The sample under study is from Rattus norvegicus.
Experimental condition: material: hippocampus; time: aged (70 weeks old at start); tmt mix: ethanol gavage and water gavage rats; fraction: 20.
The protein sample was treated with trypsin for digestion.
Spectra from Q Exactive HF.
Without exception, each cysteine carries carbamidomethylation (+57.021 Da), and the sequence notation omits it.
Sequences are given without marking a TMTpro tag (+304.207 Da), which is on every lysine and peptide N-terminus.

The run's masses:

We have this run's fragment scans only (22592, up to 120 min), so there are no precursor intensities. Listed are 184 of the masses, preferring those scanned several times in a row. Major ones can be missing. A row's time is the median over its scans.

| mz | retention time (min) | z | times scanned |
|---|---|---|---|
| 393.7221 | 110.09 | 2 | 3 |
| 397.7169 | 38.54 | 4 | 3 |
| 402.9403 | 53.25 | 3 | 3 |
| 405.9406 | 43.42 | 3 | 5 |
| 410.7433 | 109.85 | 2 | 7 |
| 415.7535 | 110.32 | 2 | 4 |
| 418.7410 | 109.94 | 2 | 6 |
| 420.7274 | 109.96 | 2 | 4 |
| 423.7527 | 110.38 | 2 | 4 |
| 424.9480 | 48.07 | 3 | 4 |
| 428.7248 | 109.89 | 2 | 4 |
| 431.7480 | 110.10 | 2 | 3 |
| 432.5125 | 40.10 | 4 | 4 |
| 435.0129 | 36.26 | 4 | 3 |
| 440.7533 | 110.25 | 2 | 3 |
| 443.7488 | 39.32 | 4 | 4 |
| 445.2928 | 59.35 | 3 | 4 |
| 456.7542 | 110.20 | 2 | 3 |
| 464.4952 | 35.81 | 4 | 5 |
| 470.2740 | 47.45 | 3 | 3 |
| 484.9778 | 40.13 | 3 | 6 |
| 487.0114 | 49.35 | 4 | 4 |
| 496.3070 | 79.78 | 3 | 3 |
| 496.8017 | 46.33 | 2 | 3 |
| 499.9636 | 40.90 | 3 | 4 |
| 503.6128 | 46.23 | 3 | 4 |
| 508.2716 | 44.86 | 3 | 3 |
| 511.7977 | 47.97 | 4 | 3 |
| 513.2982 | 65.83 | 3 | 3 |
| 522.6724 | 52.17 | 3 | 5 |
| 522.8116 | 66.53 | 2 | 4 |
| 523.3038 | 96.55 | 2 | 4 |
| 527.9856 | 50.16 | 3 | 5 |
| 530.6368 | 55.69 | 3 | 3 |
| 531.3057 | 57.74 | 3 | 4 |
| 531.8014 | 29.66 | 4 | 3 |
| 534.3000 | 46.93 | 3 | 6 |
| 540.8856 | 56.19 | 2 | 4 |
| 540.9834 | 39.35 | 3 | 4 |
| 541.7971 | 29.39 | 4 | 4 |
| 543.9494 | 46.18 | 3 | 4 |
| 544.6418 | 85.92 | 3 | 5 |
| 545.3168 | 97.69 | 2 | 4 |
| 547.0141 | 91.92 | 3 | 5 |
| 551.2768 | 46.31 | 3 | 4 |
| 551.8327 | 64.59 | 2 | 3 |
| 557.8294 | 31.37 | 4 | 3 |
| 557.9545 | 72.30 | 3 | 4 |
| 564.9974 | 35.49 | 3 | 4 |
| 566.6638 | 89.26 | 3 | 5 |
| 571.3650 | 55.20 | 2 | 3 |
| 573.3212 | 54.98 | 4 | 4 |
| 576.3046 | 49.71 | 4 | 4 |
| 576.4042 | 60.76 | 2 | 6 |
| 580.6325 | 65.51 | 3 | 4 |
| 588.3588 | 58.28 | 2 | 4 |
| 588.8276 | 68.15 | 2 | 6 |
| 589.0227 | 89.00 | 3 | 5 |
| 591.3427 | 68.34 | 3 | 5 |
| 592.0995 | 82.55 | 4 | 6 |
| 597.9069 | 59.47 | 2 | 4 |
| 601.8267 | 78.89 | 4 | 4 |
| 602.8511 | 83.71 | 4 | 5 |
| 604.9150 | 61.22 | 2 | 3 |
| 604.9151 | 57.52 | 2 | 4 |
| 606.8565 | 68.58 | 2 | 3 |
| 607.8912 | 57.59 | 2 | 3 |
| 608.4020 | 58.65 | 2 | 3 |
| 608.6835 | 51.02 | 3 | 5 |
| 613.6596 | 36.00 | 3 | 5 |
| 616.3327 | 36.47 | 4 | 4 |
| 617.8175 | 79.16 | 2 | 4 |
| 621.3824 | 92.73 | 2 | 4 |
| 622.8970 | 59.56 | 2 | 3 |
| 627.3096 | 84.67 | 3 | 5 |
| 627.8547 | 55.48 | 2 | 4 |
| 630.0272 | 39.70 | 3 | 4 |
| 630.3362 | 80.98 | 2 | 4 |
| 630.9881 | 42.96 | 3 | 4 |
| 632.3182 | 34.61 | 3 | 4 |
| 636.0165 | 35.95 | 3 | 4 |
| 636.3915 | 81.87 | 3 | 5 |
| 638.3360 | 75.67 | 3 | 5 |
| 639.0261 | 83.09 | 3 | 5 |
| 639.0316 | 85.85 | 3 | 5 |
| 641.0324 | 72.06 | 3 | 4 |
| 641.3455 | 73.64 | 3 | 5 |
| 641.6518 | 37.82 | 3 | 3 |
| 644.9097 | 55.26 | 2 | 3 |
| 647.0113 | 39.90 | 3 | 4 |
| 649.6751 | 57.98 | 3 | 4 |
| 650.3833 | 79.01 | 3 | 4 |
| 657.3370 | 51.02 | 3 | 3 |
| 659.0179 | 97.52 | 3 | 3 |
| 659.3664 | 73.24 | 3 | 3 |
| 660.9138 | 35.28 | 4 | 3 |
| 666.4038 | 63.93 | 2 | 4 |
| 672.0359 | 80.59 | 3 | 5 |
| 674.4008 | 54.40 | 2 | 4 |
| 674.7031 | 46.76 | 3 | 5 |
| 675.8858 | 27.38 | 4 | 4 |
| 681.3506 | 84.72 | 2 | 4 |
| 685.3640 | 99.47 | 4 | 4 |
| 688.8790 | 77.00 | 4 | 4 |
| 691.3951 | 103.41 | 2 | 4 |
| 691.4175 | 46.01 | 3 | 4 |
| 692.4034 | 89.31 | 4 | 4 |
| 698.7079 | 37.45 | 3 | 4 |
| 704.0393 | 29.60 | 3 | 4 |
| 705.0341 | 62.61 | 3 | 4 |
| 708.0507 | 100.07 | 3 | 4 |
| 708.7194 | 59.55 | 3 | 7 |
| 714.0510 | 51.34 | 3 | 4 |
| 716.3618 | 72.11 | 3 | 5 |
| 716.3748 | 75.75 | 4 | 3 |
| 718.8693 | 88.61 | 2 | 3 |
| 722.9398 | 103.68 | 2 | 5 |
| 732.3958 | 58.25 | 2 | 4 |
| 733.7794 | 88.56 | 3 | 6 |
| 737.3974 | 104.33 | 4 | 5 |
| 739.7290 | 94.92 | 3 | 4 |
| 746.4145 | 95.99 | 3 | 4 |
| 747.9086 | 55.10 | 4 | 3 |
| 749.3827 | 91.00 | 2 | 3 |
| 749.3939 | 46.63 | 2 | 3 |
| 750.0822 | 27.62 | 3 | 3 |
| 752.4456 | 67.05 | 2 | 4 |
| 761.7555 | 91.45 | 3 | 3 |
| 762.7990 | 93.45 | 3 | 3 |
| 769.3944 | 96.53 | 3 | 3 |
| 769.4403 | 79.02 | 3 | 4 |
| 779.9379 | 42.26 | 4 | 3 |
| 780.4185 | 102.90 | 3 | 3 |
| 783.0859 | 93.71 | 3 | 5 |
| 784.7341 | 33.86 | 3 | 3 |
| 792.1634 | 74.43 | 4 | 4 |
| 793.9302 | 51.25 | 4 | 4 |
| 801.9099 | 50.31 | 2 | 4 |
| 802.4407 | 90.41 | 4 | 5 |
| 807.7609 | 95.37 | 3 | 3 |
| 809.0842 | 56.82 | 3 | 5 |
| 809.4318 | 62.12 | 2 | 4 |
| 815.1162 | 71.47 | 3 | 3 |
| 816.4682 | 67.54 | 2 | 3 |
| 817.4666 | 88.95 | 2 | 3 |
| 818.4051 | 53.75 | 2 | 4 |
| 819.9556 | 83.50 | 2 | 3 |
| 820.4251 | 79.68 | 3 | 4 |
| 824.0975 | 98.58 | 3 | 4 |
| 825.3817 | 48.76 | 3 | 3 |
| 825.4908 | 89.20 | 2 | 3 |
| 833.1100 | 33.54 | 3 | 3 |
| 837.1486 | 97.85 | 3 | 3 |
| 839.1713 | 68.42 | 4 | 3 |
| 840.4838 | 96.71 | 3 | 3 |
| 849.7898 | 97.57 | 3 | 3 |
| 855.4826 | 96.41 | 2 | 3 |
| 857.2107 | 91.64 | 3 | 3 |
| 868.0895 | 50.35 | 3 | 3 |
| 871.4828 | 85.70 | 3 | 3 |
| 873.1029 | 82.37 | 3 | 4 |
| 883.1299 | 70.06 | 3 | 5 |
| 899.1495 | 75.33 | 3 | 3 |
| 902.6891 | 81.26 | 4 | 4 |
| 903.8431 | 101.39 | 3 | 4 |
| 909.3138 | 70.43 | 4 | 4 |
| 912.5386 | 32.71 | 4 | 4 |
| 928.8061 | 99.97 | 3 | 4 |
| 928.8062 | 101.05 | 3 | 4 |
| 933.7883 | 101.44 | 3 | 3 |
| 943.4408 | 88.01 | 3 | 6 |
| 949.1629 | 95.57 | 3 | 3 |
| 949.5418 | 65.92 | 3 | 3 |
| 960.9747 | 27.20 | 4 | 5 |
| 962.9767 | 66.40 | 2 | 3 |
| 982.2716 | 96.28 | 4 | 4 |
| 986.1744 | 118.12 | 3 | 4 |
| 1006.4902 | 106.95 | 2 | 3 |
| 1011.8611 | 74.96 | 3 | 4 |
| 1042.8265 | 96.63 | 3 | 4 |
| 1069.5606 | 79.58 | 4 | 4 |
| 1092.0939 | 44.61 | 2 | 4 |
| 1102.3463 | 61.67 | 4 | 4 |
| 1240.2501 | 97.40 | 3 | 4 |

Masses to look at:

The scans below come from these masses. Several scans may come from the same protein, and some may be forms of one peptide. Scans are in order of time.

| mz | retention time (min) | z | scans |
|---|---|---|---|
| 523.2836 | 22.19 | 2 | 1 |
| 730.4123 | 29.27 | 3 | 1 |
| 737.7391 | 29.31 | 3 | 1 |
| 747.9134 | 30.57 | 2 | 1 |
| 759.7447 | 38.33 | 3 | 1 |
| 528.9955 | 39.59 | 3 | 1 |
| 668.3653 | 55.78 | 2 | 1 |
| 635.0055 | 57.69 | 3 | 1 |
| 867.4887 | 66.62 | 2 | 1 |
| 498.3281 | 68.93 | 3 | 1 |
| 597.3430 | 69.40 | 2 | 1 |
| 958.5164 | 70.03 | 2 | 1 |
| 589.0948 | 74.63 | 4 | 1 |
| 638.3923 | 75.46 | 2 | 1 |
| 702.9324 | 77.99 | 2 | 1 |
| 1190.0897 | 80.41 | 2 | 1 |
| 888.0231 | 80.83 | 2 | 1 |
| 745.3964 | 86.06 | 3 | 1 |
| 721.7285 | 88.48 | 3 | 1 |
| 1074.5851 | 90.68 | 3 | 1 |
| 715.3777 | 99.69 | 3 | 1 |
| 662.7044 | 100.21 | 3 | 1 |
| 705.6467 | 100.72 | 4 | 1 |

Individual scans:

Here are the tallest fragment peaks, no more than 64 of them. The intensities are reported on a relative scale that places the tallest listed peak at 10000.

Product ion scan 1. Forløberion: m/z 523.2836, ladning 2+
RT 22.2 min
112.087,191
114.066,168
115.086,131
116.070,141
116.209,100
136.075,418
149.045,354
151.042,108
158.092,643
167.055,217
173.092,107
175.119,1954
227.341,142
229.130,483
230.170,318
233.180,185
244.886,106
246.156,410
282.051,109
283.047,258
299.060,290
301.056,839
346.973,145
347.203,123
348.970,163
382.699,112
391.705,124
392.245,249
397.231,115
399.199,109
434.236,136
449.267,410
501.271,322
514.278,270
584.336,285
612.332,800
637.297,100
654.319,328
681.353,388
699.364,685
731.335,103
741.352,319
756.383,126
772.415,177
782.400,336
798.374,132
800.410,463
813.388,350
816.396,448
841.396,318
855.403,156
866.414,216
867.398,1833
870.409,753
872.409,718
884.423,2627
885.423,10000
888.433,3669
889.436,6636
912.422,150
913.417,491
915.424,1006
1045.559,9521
Top hit: SGYSTAR 99%
Assigned peaks: 1045.559 precursor | 175.119 y1 | 612.332 b3 | 699.364 b4 | 158.092 y1-17 | 229.130 y2-17 | 800.410 b5 | 136.075 Imm-Y | 246.156 y2 | 449.267 b2 | 681.353 b4-18 | 782.400 b5-18 | 654.319 y6 | 584.336 a3 | 514.278 precursor-18^2 | 392.245 b1 | 112.087 Imm-R-17 | 772.415 a5 | 434.236 y4 | 347.203 y3 | 637.297 y6-17

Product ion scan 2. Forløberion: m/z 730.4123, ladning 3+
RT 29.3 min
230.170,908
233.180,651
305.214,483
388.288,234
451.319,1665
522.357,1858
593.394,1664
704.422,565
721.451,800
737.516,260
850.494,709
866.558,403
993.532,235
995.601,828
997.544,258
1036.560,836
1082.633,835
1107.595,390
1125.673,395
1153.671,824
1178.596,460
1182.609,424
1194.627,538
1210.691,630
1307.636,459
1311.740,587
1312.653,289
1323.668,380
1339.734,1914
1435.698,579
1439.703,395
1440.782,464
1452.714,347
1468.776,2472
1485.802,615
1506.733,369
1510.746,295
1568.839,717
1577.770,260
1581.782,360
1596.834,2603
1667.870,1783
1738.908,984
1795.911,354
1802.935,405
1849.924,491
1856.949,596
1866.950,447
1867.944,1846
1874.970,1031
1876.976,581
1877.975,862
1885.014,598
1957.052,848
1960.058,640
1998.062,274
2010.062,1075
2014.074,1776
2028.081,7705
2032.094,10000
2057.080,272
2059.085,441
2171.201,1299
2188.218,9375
Top hit: KEESAGEEQAAK 99%
Assigned peaks: 1596.834 b9 | 1468.776 b8 | 1339.734 b7 | 522.357 y2 | 1667.870 b10 | 451.319 y1 | 593.394 y3 | 1738.908 b11 | 1036.560 y7 | 1082.633 b4 | 995.601 b3 | 1153.671 b5 | 721.451 y4 | 1568.839 a9 | 850.494 y5 | 1210.691 b6 | 1311.740 a7 | 1435.698 y11-17 | 704.422 y4-17 | 1194.627 y9 | 305.214 tag ion | 1440.782 a8 | 866.558 b2 | 1125.673 a5 | 1107.595 y8 | 1323.668 y10 | 1452.714 y11 | 737.516 b1

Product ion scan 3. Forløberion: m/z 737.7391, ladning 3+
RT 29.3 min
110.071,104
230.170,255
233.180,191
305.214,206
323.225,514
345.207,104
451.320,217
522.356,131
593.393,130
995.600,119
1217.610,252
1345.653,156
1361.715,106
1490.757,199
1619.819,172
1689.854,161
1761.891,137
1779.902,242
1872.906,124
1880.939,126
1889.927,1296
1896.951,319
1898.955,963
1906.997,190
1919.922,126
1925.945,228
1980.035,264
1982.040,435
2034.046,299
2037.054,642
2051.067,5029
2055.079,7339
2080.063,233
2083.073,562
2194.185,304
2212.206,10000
Top hit: KEESAGEEQAAK with a sodium ion in place of a proton (+21.982 Da) (unlocalised) 40%
Assigned peaks: 451.320 y1 | 305.214 tag ion | 1490.757 b8 | 1689.854 b10 | 1345.653 y10 | 522.356 y2 | 593.393 y3 | 995.600 b3 | 1361.715 b7

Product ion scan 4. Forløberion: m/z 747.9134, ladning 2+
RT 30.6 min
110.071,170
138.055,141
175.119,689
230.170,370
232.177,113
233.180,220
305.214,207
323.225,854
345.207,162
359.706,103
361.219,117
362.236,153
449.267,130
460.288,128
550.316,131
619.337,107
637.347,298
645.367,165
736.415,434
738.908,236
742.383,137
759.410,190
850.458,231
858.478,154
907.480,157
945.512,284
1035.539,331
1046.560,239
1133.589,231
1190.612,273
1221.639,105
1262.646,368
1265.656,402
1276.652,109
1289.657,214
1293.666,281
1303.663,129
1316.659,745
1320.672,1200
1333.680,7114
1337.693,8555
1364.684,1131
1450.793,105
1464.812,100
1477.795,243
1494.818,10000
Top hit: GSTSVNGQVSVR 90%
Assigned peaks: 1494.818 precursor | 175.119 y1 | 736.415 b5 | 1035.539 b8 | 637.347 b4 | 945.512 y9 | 1046.560 y10 | 738.908 precursor-18^2 | 1133.589 y11 | 850.458 b6 | 305.214 tag ion | 759.410 y7 | 645.367 y6 | 907.480 b7 | 858.478 y8 | 362.236 b1 | 742.383 y7-17 | 550.316 b3 | 449.267 b2 | 460.288 y4 | 361.219 y3 | 619.337 b4-18 | 1221.639 b10

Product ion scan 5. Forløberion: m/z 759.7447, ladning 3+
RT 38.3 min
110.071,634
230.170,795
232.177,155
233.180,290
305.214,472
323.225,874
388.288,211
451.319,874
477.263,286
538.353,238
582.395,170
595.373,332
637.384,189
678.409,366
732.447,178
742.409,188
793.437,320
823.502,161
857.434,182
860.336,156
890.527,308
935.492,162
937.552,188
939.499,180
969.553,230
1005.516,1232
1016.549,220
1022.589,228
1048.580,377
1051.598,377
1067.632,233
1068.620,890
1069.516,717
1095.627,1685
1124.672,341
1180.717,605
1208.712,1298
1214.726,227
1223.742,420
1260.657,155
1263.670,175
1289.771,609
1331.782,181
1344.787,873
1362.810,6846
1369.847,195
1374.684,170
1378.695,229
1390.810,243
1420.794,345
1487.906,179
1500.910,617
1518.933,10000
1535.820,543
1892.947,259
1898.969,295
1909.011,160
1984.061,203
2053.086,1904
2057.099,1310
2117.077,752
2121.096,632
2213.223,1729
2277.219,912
Top hit: GDKGEIPDDM[Oxidation]GSK 99%
Assigned peaks: 1095.627 b5 | 1208.712 b6 | 1005.516 y7-64 | 2277.219 precursor | 451.319 y1 | 1069.516 y7 | 1180.717 a6 | 1535.820 b9 | 305.214 tag ion | 678.409 y4-64 | 1420.794 b8 | 595.373 y3 | 793.437 y5-64 | 1898.969 y12-17 | 477.263 b2 | 538.353 y2 | 1067.632 a5 | 742.409 y4 | 857.434 y5

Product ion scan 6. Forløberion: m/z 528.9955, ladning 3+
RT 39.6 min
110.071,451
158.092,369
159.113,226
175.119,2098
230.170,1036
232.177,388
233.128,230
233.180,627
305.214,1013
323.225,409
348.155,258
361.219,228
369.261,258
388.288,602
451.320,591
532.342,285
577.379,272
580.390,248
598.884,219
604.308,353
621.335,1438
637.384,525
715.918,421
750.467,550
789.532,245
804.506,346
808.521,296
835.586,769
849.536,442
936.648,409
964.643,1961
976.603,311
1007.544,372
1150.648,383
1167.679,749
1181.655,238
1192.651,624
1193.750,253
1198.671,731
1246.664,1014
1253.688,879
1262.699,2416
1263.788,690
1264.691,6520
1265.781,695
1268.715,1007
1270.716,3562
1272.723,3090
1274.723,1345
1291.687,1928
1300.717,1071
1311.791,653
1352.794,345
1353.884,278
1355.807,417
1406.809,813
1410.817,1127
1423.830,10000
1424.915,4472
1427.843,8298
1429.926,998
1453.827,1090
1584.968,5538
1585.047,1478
Top hit: LNKPYSVR 90%
Assigned peaks: 1584.968 precursor | 175.119 y1 | 964.643 b3 | 621.335 y5 | 305.214 tag ion | 1167.679 y7 | 1311.791 b6 | 936.648 a3 | 1150.648 y7-17 | 158.092 y1-17 | 604.308 y5-17 | 532.342 b2 | 361.219 y3

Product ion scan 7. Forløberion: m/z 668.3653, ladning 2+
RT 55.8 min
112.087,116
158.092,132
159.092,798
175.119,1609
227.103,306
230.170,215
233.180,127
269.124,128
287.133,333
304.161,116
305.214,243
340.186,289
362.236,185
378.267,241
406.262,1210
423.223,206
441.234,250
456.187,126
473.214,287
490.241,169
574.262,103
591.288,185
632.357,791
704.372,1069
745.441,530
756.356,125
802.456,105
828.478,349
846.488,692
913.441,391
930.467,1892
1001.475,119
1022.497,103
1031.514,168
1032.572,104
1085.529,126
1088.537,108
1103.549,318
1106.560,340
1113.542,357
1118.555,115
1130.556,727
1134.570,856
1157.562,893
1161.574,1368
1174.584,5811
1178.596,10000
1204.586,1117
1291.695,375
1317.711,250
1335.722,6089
Top hit: TPELTWER 99%
Assigned peaks: 1335.722 precursor | 930.467 y7 | 175.119 y1 | 406.262 b1 | 704.372 y5 | 159.092 Imm-W | 632.357 b3 | 846.488 b5 | 745.441 b4 | 913.441 y7-17 | 828.478 b5-18 | 287.133 y2-17 | 340.186 int(PEL) | 473.214 y3-17 | 441.234 int(PELT) | 305.214 tag ion | 378.267 a1 | 591.288 y4 | 490.241 y3 | 158.092 y1-17 | 756.356 int(PELTWE) | 304.161 y2 | 112.087 Imm-R-17 | 1032.572 b6 | 574.262 y4-17

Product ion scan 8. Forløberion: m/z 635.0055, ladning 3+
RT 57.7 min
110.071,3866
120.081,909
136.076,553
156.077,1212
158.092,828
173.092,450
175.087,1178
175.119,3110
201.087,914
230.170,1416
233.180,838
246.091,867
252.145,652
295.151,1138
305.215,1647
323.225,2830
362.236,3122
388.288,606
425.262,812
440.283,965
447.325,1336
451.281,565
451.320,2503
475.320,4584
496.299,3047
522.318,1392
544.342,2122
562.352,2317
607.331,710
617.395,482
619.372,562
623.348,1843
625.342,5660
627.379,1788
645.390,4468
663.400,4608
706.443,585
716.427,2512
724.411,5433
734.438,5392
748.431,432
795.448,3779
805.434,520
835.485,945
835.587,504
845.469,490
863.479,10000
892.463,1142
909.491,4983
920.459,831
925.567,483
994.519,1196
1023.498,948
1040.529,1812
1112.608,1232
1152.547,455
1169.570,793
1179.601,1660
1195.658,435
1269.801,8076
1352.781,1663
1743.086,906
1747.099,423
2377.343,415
Top hit: GLSTAEMNAVEAIHR 99%
Assigned peaks: 863.479 b6 | 625.342 y5 | 724.411 y6 | 734.438 b5 | 909.491 y8 | 663.400 b4 | 475.320 b2 | 645.390 b4-18 | 110.071 Imm-H | 795.448 y7 | 362.236 b1 | 175.119 y1 | 496.299 y4 | 716.427 b5-18 | 562.352 b3 | 544.342 b3-18 | 1040.529 y9 | 1179.601 b9 | 305.215 tag ion | 447.325 a2 | 994.519 b7 | 892.463 y8-17 | 295.151 y2-17 | 1023.498 y9-17 | 835.485 a6 | 201.087 int(AE) | 246.091 int(MN) | 158.092 y1-17 | 425.262 y3 | 1169.570 y10 | 607.331 y5-18 | 706.443 a5 | 845.469 b6-18 | 1152.547 y10-17 | 173.092 int(TA)

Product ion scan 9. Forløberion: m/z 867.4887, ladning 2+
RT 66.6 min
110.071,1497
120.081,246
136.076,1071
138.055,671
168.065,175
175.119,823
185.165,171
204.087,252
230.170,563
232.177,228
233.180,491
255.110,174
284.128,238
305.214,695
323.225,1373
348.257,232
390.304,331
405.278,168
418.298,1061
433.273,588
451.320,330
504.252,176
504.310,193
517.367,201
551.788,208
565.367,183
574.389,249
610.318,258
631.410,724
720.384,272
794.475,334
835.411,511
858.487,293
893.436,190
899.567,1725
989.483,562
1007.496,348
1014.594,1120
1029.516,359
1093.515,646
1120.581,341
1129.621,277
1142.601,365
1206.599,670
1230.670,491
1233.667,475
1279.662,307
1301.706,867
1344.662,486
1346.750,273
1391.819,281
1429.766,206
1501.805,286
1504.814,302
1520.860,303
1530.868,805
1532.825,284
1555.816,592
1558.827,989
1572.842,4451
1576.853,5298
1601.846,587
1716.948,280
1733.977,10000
Top hit: QATDDATLLIVNR 99%
Assigned peaks: 1733.977 precursor | 899.567 y8 | 1014.594 y9 | 1301.706 y12 | 175.119 y1 | 305.214 tag ion | 433.273 b1 | 989.483 b7-18 | 835.411 b5 | 1230.670 y11 | 1233.667 b9 | 1007.496 b7 | 1120.581 b8 | 858.487 precursor-18^2 | 1129.621 y10 | 1346.750 b10 | 720.384 b4 | 504.310 b2 | 405.278 a1

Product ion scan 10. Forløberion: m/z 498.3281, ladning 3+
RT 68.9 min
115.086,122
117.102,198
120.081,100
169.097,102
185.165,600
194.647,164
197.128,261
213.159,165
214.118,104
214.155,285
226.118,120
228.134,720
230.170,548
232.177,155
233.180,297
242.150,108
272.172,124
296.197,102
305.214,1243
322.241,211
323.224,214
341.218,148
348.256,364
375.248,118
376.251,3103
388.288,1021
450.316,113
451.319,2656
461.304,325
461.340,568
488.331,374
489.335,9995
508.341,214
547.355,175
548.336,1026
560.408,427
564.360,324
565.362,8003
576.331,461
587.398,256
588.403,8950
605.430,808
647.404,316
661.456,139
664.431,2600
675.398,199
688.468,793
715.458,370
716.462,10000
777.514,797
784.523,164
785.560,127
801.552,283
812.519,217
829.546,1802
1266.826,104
Top hit: AIVQLVNK 99%
Assigned peaks: 716.462 b4 | 489.335 b2 | 588.403 b3 | 565.362 y2 | 376.251 b1 | 451.319 y1 | 664.431 y3 | 829.546 b5 | 305.214 tag ion | 548.336 y2-17 | 777.514 y4 | 688.468 a4 | 228.134 int(VQ) | 185.165 int(IV-28) | 461.340 a2 | 560.408 a3 | 348.256 a1 | 647.404 y3-17 | 214.155 int(QL-28) | 801.552 a5 | 812.519 b5-17 | 547.355 y2-18 | 213.159 int(IV) | 341.218 int(IVQ) | 242.150 int(QL) | 214.118 int(VN)

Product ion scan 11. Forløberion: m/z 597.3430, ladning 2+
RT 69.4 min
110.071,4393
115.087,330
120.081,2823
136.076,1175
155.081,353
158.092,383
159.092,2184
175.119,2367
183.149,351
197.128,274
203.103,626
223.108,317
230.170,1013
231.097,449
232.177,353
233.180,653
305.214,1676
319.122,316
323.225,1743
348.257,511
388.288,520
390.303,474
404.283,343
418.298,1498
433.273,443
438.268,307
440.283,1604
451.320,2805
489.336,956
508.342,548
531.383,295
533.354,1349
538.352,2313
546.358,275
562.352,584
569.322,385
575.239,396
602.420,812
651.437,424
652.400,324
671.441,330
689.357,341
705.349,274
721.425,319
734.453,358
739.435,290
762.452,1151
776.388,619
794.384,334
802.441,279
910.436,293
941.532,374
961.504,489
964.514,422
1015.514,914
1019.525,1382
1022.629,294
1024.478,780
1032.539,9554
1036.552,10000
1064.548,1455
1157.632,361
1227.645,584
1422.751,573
Top hit: LALCWAR 99%
Assigned peaks: 175.119 y1 | 159.092 Imm-W | 305.214 tag ion | 418.298 b1 | 762.452 b4 | 489.336 b2 | 602.420 b3 | 776.388 y6 | 390.303 a1 | 575.239 y4-17 | 158.092 y1-17 | 734.453 a4 | 705.349 y5

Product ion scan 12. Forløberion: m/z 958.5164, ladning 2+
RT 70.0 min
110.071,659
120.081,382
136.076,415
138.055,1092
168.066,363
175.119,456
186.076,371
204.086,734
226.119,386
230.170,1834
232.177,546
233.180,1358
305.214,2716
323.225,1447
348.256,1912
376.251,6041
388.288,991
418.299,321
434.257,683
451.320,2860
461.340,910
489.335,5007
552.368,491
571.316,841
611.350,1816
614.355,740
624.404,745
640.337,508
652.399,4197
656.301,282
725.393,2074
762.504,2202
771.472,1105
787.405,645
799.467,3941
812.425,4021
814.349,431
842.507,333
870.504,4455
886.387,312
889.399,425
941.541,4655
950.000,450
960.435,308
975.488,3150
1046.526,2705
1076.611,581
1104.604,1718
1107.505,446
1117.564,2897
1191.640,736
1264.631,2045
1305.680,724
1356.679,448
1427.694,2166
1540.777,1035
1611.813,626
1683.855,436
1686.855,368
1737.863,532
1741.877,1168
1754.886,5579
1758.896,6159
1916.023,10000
Top hit: AIYFAAYSNCK 99%
Assigned peaks: 1916.023 precursor | 376.251 b1 | 489.335 b2 | 941.541 b6 | 870.504 b5 | 652.399 b3 | 812.425 y4 | 799.467 b4 | 975.488 y5 | 1117.564 y7 | 451.320 y1 | 305.214 tag ion | 1046.526 y6 | 1427.694 y9 | 725.393 y3 | 1264.631 y8 | 348.256 a1 | 611.350 y2 | 1104.604 b7 | 771.472 a4 | 1540.777 y10 | 461.340 a2 | 624.404 a3 | 1191.640 b8 | 1305.680 b9 | 1076.611 a7 | 950.000 precursor-17^2 | 136.076 Imm-Y | 120.081 Imm-F | 842.507 a5

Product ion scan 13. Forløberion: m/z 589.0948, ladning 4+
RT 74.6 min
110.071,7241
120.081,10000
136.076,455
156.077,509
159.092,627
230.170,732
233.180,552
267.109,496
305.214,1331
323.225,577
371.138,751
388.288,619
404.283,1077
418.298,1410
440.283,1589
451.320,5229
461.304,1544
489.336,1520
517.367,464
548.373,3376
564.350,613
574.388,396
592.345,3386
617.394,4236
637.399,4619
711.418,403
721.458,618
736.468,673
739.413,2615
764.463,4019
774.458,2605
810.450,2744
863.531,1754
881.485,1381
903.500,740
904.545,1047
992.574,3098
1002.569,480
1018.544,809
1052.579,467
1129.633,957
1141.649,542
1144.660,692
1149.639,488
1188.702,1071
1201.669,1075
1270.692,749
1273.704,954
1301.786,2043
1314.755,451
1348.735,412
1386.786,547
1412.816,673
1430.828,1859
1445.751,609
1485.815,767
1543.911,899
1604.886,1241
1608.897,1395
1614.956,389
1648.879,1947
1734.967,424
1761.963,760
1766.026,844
Top hit: VGMFALELQRPPASTK 99%
Assigned peaks: 120.081 Imm-F | 451.320 y1 | 592.345 b3 | 810.450 b5 | 739.413 b4 | 1301.786 y9 | 1430.828 y10 | 461.304 b2 | 305.214 tag ion | 404.283 b1 | 1188.702 y8 | 904.545 y6 | 1543.911 y11 | 1412.816 y10-18 | 564.350 a3 | 1052.579 b7 | 711.418 a4 | 1614.956 y12

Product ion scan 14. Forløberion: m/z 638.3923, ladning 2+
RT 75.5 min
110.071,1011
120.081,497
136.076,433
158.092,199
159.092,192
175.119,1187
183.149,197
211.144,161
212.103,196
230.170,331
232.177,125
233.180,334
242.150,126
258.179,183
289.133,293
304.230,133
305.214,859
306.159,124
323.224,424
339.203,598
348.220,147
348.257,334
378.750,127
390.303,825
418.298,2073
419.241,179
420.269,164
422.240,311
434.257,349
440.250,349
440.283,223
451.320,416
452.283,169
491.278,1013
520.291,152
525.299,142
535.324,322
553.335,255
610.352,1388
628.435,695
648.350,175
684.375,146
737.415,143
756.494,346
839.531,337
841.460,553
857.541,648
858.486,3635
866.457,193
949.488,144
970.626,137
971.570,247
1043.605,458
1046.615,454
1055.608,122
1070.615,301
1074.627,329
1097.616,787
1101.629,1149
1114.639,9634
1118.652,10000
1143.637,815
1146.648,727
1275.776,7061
Top hit: LPLQTIMR 99%
Assigned peaks: 1275.776 precursor | 858.486 y7 | 418.298 b1 | 175.119 y1 | 305.214 tag ion | 390.303 a1 | 628.435 b3 | 857.541 b5 | 339.203 int(PLQ) | 841.460 y7-17 | 440.250 int(PLQT) | 756.494 b4 | 839.531 b5-18 | 289.133 y2-17 | 553.335 int(PLQTI) | 158.092 y1-17 | 419.241 y3 | 648.350 y5 | 520.291 y4 | 684.375 int(PLQTIM) | 970.626 b6 | 306.159 y2

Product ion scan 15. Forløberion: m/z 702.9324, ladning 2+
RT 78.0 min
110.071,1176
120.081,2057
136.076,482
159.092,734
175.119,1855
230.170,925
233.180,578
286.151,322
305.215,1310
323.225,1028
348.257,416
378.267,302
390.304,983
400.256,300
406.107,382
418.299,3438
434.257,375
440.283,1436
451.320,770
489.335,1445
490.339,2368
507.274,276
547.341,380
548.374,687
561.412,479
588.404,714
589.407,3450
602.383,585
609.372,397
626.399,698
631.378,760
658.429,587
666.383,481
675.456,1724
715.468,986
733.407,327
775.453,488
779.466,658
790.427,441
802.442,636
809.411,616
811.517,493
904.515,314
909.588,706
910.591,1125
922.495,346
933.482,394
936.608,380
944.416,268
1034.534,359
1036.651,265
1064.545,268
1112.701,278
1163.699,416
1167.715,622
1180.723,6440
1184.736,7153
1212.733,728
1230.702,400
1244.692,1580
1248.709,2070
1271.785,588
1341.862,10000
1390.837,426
Top hit: TM[Oxidation]LLPLLQR 90%
Assigned peaks: 175.119 y1 | 305.215 tag ion | 715.468 b4-64 | 1212.733 b8-18 | 626.399 y5 | 779.466 b4 | 602.383 b3-64 | 666.383 b3 | 609.372 y5-17 | 286.151 y2-17 | 378.267 a1

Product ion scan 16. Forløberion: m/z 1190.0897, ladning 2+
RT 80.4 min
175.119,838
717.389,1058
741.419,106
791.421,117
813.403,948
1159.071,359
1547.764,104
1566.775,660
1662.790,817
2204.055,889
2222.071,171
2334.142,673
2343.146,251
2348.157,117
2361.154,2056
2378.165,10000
Top hit: GTGGVDTAATGSVFDISNLDR plus a sodium ion in place of a proton (+21.982 Da), site not determined 40%
Assigned peaks: 717.389 y6 | 813.403 b6 | 175.119 y1 | 1662.790 b15 | 1566.775 y15 | 1547.764 b14

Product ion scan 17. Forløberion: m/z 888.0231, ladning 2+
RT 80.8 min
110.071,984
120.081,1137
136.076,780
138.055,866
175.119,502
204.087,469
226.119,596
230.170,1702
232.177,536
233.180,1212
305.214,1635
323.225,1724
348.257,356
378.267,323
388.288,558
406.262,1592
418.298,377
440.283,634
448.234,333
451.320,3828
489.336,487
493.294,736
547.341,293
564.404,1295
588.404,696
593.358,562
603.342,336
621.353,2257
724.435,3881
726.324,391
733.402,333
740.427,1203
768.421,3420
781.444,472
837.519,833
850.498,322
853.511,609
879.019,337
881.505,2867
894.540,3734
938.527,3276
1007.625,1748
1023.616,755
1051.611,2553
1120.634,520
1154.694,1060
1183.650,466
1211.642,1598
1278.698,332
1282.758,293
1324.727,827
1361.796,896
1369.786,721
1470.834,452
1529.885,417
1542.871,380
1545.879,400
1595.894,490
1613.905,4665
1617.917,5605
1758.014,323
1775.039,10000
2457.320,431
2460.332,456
Top hit: TSQFLGICIK 99%
Assigned peaks: 1775.039 precursor | 724.435 y3 | 451.320 y1 | 894.540 y5 | 768.421 b4 | 938.527 b6 | 881.505 b5 | 1051.611 b7 | 621.353 b3 | 1007.625 y6 | 305.214 tag ion | 1211.642 b8 | 406.262 b1 | 564.404 y2 | 740.427 a4 | 120.081 Imm-F | 1154.694 y7 | 837.519 y4 | 1324.727 b9 | 1023.616 a7 | 493.294 b2 | 1369.786 y9 | 853.511 a5 | 593.358 a3 | 1183.650 a8 | 879.019 precursor-18^2 | 603.342 b3-18 | 378.267 a1 | 1282.758 y8

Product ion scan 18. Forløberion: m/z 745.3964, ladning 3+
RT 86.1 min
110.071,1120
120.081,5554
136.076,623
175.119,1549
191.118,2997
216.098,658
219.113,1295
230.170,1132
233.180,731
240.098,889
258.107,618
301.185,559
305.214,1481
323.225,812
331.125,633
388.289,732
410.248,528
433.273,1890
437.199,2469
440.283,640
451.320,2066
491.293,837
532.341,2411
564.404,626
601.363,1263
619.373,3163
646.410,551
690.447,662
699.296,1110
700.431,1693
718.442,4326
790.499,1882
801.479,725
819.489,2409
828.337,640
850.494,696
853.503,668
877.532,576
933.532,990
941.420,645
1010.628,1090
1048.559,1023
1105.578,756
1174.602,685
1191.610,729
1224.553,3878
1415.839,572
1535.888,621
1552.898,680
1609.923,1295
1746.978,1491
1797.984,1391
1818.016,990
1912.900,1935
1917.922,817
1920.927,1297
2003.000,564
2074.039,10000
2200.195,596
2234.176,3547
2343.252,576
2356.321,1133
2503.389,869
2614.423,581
Top hit: WSKPWLEFDMMR 99%
Assigned peaks: 120.081 Imm-F | 1224.553 y9 | 2234.176 precursor | 437.199 y3 | 175.119 y1 | 305.214 tag ion | 1797.984 b9 | 699.296 y5 | 1010.628 b3 | 491.293 b1 | 941.420 y7 | 828.337 y6 | 1535.888 b7

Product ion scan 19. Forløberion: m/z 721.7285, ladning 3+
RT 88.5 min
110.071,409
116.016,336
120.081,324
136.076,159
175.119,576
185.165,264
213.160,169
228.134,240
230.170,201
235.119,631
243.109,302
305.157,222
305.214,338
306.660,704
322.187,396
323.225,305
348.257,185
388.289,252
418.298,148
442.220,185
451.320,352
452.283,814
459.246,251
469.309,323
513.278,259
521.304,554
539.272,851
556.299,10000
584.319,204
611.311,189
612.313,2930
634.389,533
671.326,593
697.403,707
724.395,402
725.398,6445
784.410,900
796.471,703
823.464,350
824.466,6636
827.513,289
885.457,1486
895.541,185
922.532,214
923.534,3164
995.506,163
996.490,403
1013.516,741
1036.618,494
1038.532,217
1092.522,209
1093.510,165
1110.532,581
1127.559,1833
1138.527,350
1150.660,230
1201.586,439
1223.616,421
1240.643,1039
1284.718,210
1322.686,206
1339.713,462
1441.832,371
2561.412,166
Top hit: FCLVVLNQTLDPHFR 99%
Assigned peaks: 556.299 y4 | 824.466 b4 | 725.398 b3 | 923.534 b5 | 612.313 b2 | 1127.559 y9 | 885.457 y7 | 1240.643 y10 | 784.410 y6 | 539.272 y4-17 | 452.283 b1 | 1013.516 y8 | 697.403 a3 | 796.471 a4 | 235.119 int(PH) | 671.326 y5 | 1110.532 y9-17 | 175.119 y1 | 1036.618 b6 | 1339.713 y11 | 1223.616 y10-17 | 110.071 Imm-H | 996.490 y8-17 | 322.187 y2 | 305.214 tag ion | 120.081 Imm-F | 243.109 int(NQ) | 185.165 int(LV-28) | 459.246 y3 | 228.134 int(LN) | 1150.660 b7 | 305.157 y2-17 | 1322.686 y11-17 | 584.319 a2 | 442.220 y3-17 | 895.541 a5 | 213.160 int(LV) | 995.506 y8-18

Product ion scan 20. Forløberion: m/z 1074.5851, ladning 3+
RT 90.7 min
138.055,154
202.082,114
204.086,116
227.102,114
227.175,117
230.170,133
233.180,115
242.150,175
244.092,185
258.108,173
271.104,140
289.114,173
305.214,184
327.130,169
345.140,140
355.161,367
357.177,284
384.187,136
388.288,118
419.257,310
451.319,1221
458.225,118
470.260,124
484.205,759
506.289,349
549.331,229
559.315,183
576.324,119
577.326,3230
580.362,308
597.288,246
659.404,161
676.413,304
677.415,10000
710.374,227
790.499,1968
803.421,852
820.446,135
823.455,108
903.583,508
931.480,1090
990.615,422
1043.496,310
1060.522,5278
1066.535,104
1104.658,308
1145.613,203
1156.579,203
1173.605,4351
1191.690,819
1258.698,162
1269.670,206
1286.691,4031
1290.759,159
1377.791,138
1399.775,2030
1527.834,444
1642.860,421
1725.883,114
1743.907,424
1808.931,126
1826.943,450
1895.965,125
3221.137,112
Top hit: NSAPEQELLLQDTTSVSNSLLPEK 99%
Assigned peaks: 677.415 y3 | 1060.522 b7 | 1173.605 b8 | 1286.691 b9 | 577.326 b3 | 1399.775 b10 | 790.499 y4 | 451.319 y1 | 931.480 b6 | 803.421 b5 | 1191.690 y8 | 484.205 int(PEQE) | 903.583 y5 | 1826.943 b14-18 | 1527.834 b11 | 1743.907 b13 | 990.615 y6 | 1642.860 b12 | 355.161 int(PEQ) | 506.289 b2 | 419.257 b1 | 1043.496 b7-17 | 1104.658 y7 | 580.362 y2 | 357.177 int(LQD) | 597.288 int(PEQEL) | 549.331 a3 | 710.374 int(PEQELL) | 1269.670 b9-17 | 1145.613 a8 | 1156.579 b8-17 | 244.092 int(QD) | 305.214 tag ion | 559.315 b3-18 | 242.150 int(LQ) | 289.114 int(SNS) | 258.108 int(EQ) | 327.130 int(QDT-18) | 1258.698 a9 | 659.404 y3-18 | 1290.759 y9 | 271.104 int(SNS-18) | 345.140 int(QDT) | 1377.791 y10 | 470.260 int(LLQD) | 458.225 int(LQDT) | 227.175 int(LL) | 202.082 int(SN) | 1725.883 b13-18 | 227.102 int(PE)

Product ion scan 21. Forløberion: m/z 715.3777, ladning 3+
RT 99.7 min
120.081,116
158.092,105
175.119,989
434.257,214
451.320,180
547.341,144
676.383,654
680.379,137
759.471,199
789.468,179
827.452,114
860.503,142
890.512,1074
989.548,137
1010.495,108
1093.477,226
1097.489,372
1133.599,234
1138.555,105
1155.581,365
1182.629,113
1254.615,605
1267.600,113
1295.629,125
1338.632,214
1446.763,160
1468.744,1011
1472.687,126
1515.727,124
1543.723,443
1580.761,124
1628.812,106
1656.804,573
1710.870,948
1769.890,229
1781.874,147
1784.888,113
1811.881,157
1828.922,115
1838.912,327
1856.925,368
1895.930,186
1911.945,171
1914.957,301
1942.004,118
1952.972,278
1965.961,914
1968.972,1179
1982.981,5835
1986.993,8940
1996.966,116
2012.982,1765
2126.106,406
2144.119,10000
Top hit: EIEIAEQDMSALISLR, carrying a sodium ion in place of a proton (+21.982 Da) at an undetermined site 90%
Assigned peaks: 2144.119 precursor | 890.512 y8 | 1468.744 y13 | 175.119 y1 | 1710.870 y15 | 676.383 b3 | 1254.615 b8 | 1656.804 b12 | 1543.723 b11 | 1856.925 b14 | 1838.912 b14-18 | 1952.972 b15-17 | 1133.599 y10 | 1769.890 b13 | 434.257 b1 | 1338.632 y12-17 | 759.471 y7 | 789.468 b4 | 547.341 b2 | 860.503 b5 | 1472.687 b10 | 1515.727 a11 | 1580.761 y14-17 | 1828.922 a14 | 1267.600 y11-17 | 1628.812 a12 | 158.092 y1-17

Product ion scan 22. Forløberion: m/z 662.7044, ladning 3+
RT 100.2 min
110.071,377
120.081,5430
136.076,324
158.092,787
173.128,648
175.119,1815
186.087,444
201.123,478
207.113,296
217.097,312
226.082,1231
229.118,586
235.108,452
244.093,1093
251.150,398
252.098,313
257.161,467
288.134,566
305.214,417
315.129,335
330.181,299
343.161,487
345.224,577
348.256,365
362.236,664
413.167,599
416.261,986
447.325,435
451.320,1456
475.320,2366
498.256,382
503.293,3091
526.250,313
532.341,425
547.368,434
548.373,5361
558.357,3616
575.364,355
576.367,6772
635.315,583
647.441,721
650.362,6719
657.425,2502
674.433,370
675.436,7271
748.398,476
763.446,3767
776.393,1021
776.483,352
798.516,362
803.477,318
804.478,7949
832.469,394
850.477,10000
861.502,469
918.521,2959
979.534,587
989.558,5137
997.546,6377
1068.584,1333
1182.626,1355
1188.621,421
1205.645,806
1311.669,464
Top hit: GITVENAFSLFSAAVR 99%
Assigned peaks: 850.477 y8 | 804.478 b5 | 675.436 b4 | 576.367 b3 | 650.362 y6 | 997.546 y9 | 120.081 Imm-F | 548.373 a3 | 989.558 b7 | 763.446 y7 | 558.357 b3-18 | 503.293 y5 | 918.521 b6 | 657.425 b4-18 | 475.320 b2 | 175.119 y1 | 1182.626 y11 | 1068.584 y10 | 226.082 int(EN-18) | 244.093 int(EN) | 416.261 y4 | 1205.645 b9-18 | 158.092 y1-17 | 647.441 a4 | 362.236 b1 | 173.128 int(TV-28) | 979.534 y9-18 | 229.118 int(VE) | 345.224 y3 | 343.161 int(VEN) | 201.123 int(TV) | 257.161 y2-17 | 1311.669 y12 | 235.108 int(FS) | 186.087 int(NA) | 447.325 a2 | 305.214 tag ion | 832.469 y8-18 | 776.483 a5 | 315.129 int(ENA) | 217.097 int(FS-18) | 207.113 int(FS-28)

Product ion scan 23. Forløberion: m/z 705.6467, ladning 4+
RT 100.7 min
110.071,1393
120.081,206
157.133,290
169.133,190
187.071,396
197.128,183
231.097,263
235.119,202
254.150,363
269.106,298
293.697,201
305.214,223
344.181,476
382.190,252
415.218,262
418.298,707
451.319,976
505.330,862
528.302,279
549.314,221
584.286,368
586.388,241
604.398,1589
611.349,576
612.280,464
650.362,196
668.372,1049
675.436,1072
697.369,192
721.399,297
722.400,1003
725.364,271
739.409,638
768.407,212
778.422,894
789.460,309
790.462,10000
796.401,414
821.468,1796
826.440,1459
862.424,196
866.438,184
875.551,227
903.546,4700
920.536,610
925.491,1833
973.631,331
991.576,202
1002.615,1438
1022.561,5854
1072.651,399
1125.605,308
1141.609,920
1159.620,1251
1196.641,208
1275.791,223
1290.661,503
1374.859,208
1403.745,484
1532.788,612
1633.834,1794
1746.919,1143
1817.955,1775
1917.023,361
Top hit: ISVADLVAITELMHPVSAGCK 99%
Assigned peaks: 790.462 b5 | 1022.561 y7 | 903.546 b6 | 1633.834 y12 | 1817.955 y14 | 604.398 b3 | 826.440 y5 | 1002.615 b7 | 110.071 Imm-H | 1159.620 y8 | 1746.919 y13 | 675.436 b4 | 668.372 y3 | 451.319 y1 | 1141.609 y8-18 | 505.330 b2 | 418.298 b1 | 739.409 y4 | 1532.788 y11 | 611.349 y2 | 1290.661 y9 | 1403.745 y10 | 344.181 int(ITE) | 187.071 int(AD) | 1917.023 y15 | 269.106 int(MH) | 721.399 y4-18 | 231.097 int(TE) | 415.218 int(AITE) | 382.190 int(LMH) | 586.388 b3-18 | 875.551 a6 | 305.214 tag ion | 235.119 int(HP) | 650.362 y3-18 | 169.133 int(PV-28) | 197.128 int(PV)

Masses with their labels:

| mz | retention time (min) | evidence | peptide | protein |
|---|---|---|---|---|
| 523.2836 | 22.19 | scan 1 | SGYSTAR | Nefl |
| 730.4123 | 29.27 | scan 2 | KEESAGEEQAAK | Nefl |
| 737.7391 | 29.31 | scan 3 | KEESAGEEQAAK with a sodium ion in place of a proton (+21.982 Da) (unlocalised) (only a guess) | Nefl, if the peptide is right |
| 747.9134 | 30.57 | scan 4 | GSTSVNGQVSVR | Lama5 |
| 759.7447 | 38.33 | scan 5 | GDKGEIPDDM[Oxidation]GSK | Dlg1 |
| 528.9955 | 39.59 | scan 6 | LNKPYSVR | Hid1 |
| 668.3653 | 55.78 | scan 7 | TPELTWER | Ahcyl1 |
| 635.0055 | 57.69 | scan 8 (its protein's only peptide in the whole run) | GLSTAEMNAVEAIHR | St7 (rests on one peptide) |
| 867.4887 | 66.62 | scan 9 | QATDDATLLIVNR | Rnf40 |
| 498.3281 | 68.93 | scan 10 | AIVQLVNK | Pafah1b3 |
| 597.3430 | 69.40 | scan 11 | LALCWAR | Zswim8 |
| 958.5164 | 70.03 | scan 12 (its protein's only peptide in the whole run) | AIYFAAYSNCK | Slc25a36 (rests on one peptide) |
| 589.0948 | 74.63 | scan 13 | VGMFALELQRPPASTK | Zswim8 |
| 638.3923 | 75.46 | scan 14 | LPLQTIMR | Hid1 |
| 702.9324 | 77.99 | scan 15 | TM[Oxidation]LLPLLQR | Pgs1 |
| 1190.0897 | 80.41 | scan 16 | GTGGVDTAATGSVFDISNLDR with a sodium ion in place of a proton (+21.982 Da) (unlocalised) (only a guess) | a variant or close relative of Ckmt1, if the peptide is right |
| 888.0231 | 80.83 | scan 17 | TSQFLGICIK | Mrpl19 |
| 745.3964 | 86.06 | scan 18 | WSKPWLEFDMMR | Mrpl19 |
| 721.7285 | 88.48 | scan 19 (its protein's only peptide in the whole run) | FCLVVLNQTLDPHFR | Tpk1 (rests on one peptide) |
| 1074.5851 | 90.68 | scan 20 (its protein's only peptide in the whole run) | NSAPEQELLLQDTTSVSNSLLPEK | Gfod1 (rests on one peptide) |
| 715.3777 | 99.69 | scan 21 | EIEIAEQDMSALISLR + a sodium ion in place of a proton (+21.982 Da) (site open) | Ahcyl1 |
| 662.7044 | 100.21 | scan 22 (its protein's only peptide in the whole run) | GITVENAFSLFSAAVR | Rcbtb1 (rests on one peptide) |
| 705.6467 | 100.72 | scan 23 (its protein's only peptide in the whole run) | ISVADLVAITELMHPVSAGCK | Gstt3 (rests on one peptide) |

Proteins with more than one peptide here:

- Scans 1 and 2: 2 peptides of Neurofilament light polypeptide (Nefl, P19527). These scans cover residues 31-37 and 528-539 of its 542 residues. Scan 3 may belong here too.
- Scans 6 and 14: 2 peptides of HID1 domain containing (Hid1, D4A0C3). These scans cover residues 439-446 and 692-699 of its 788 residues.
- Scans 7 and 21: 2 peptides of S-adenosylhomocysteine hydrolase-like protein 1 (Ahcyl1, B5DFN2). These scans cover residues 72-87 and 364-371 of its 483 residues.
- Scans 11 and 13: 2 peptides of Zinc finger, SWIM-type containing 8 (Zswim8, A0A8I6B124). These scans cover residues 504-510 and 853-868 of its 1839 residues.
- Scans 17 and 18: 2 peptides of Large ribosomal subunit protein bL19m (Mrpl19, A6IAH2). These scans cover residues 130-139 and 260-271 of its 292 residues.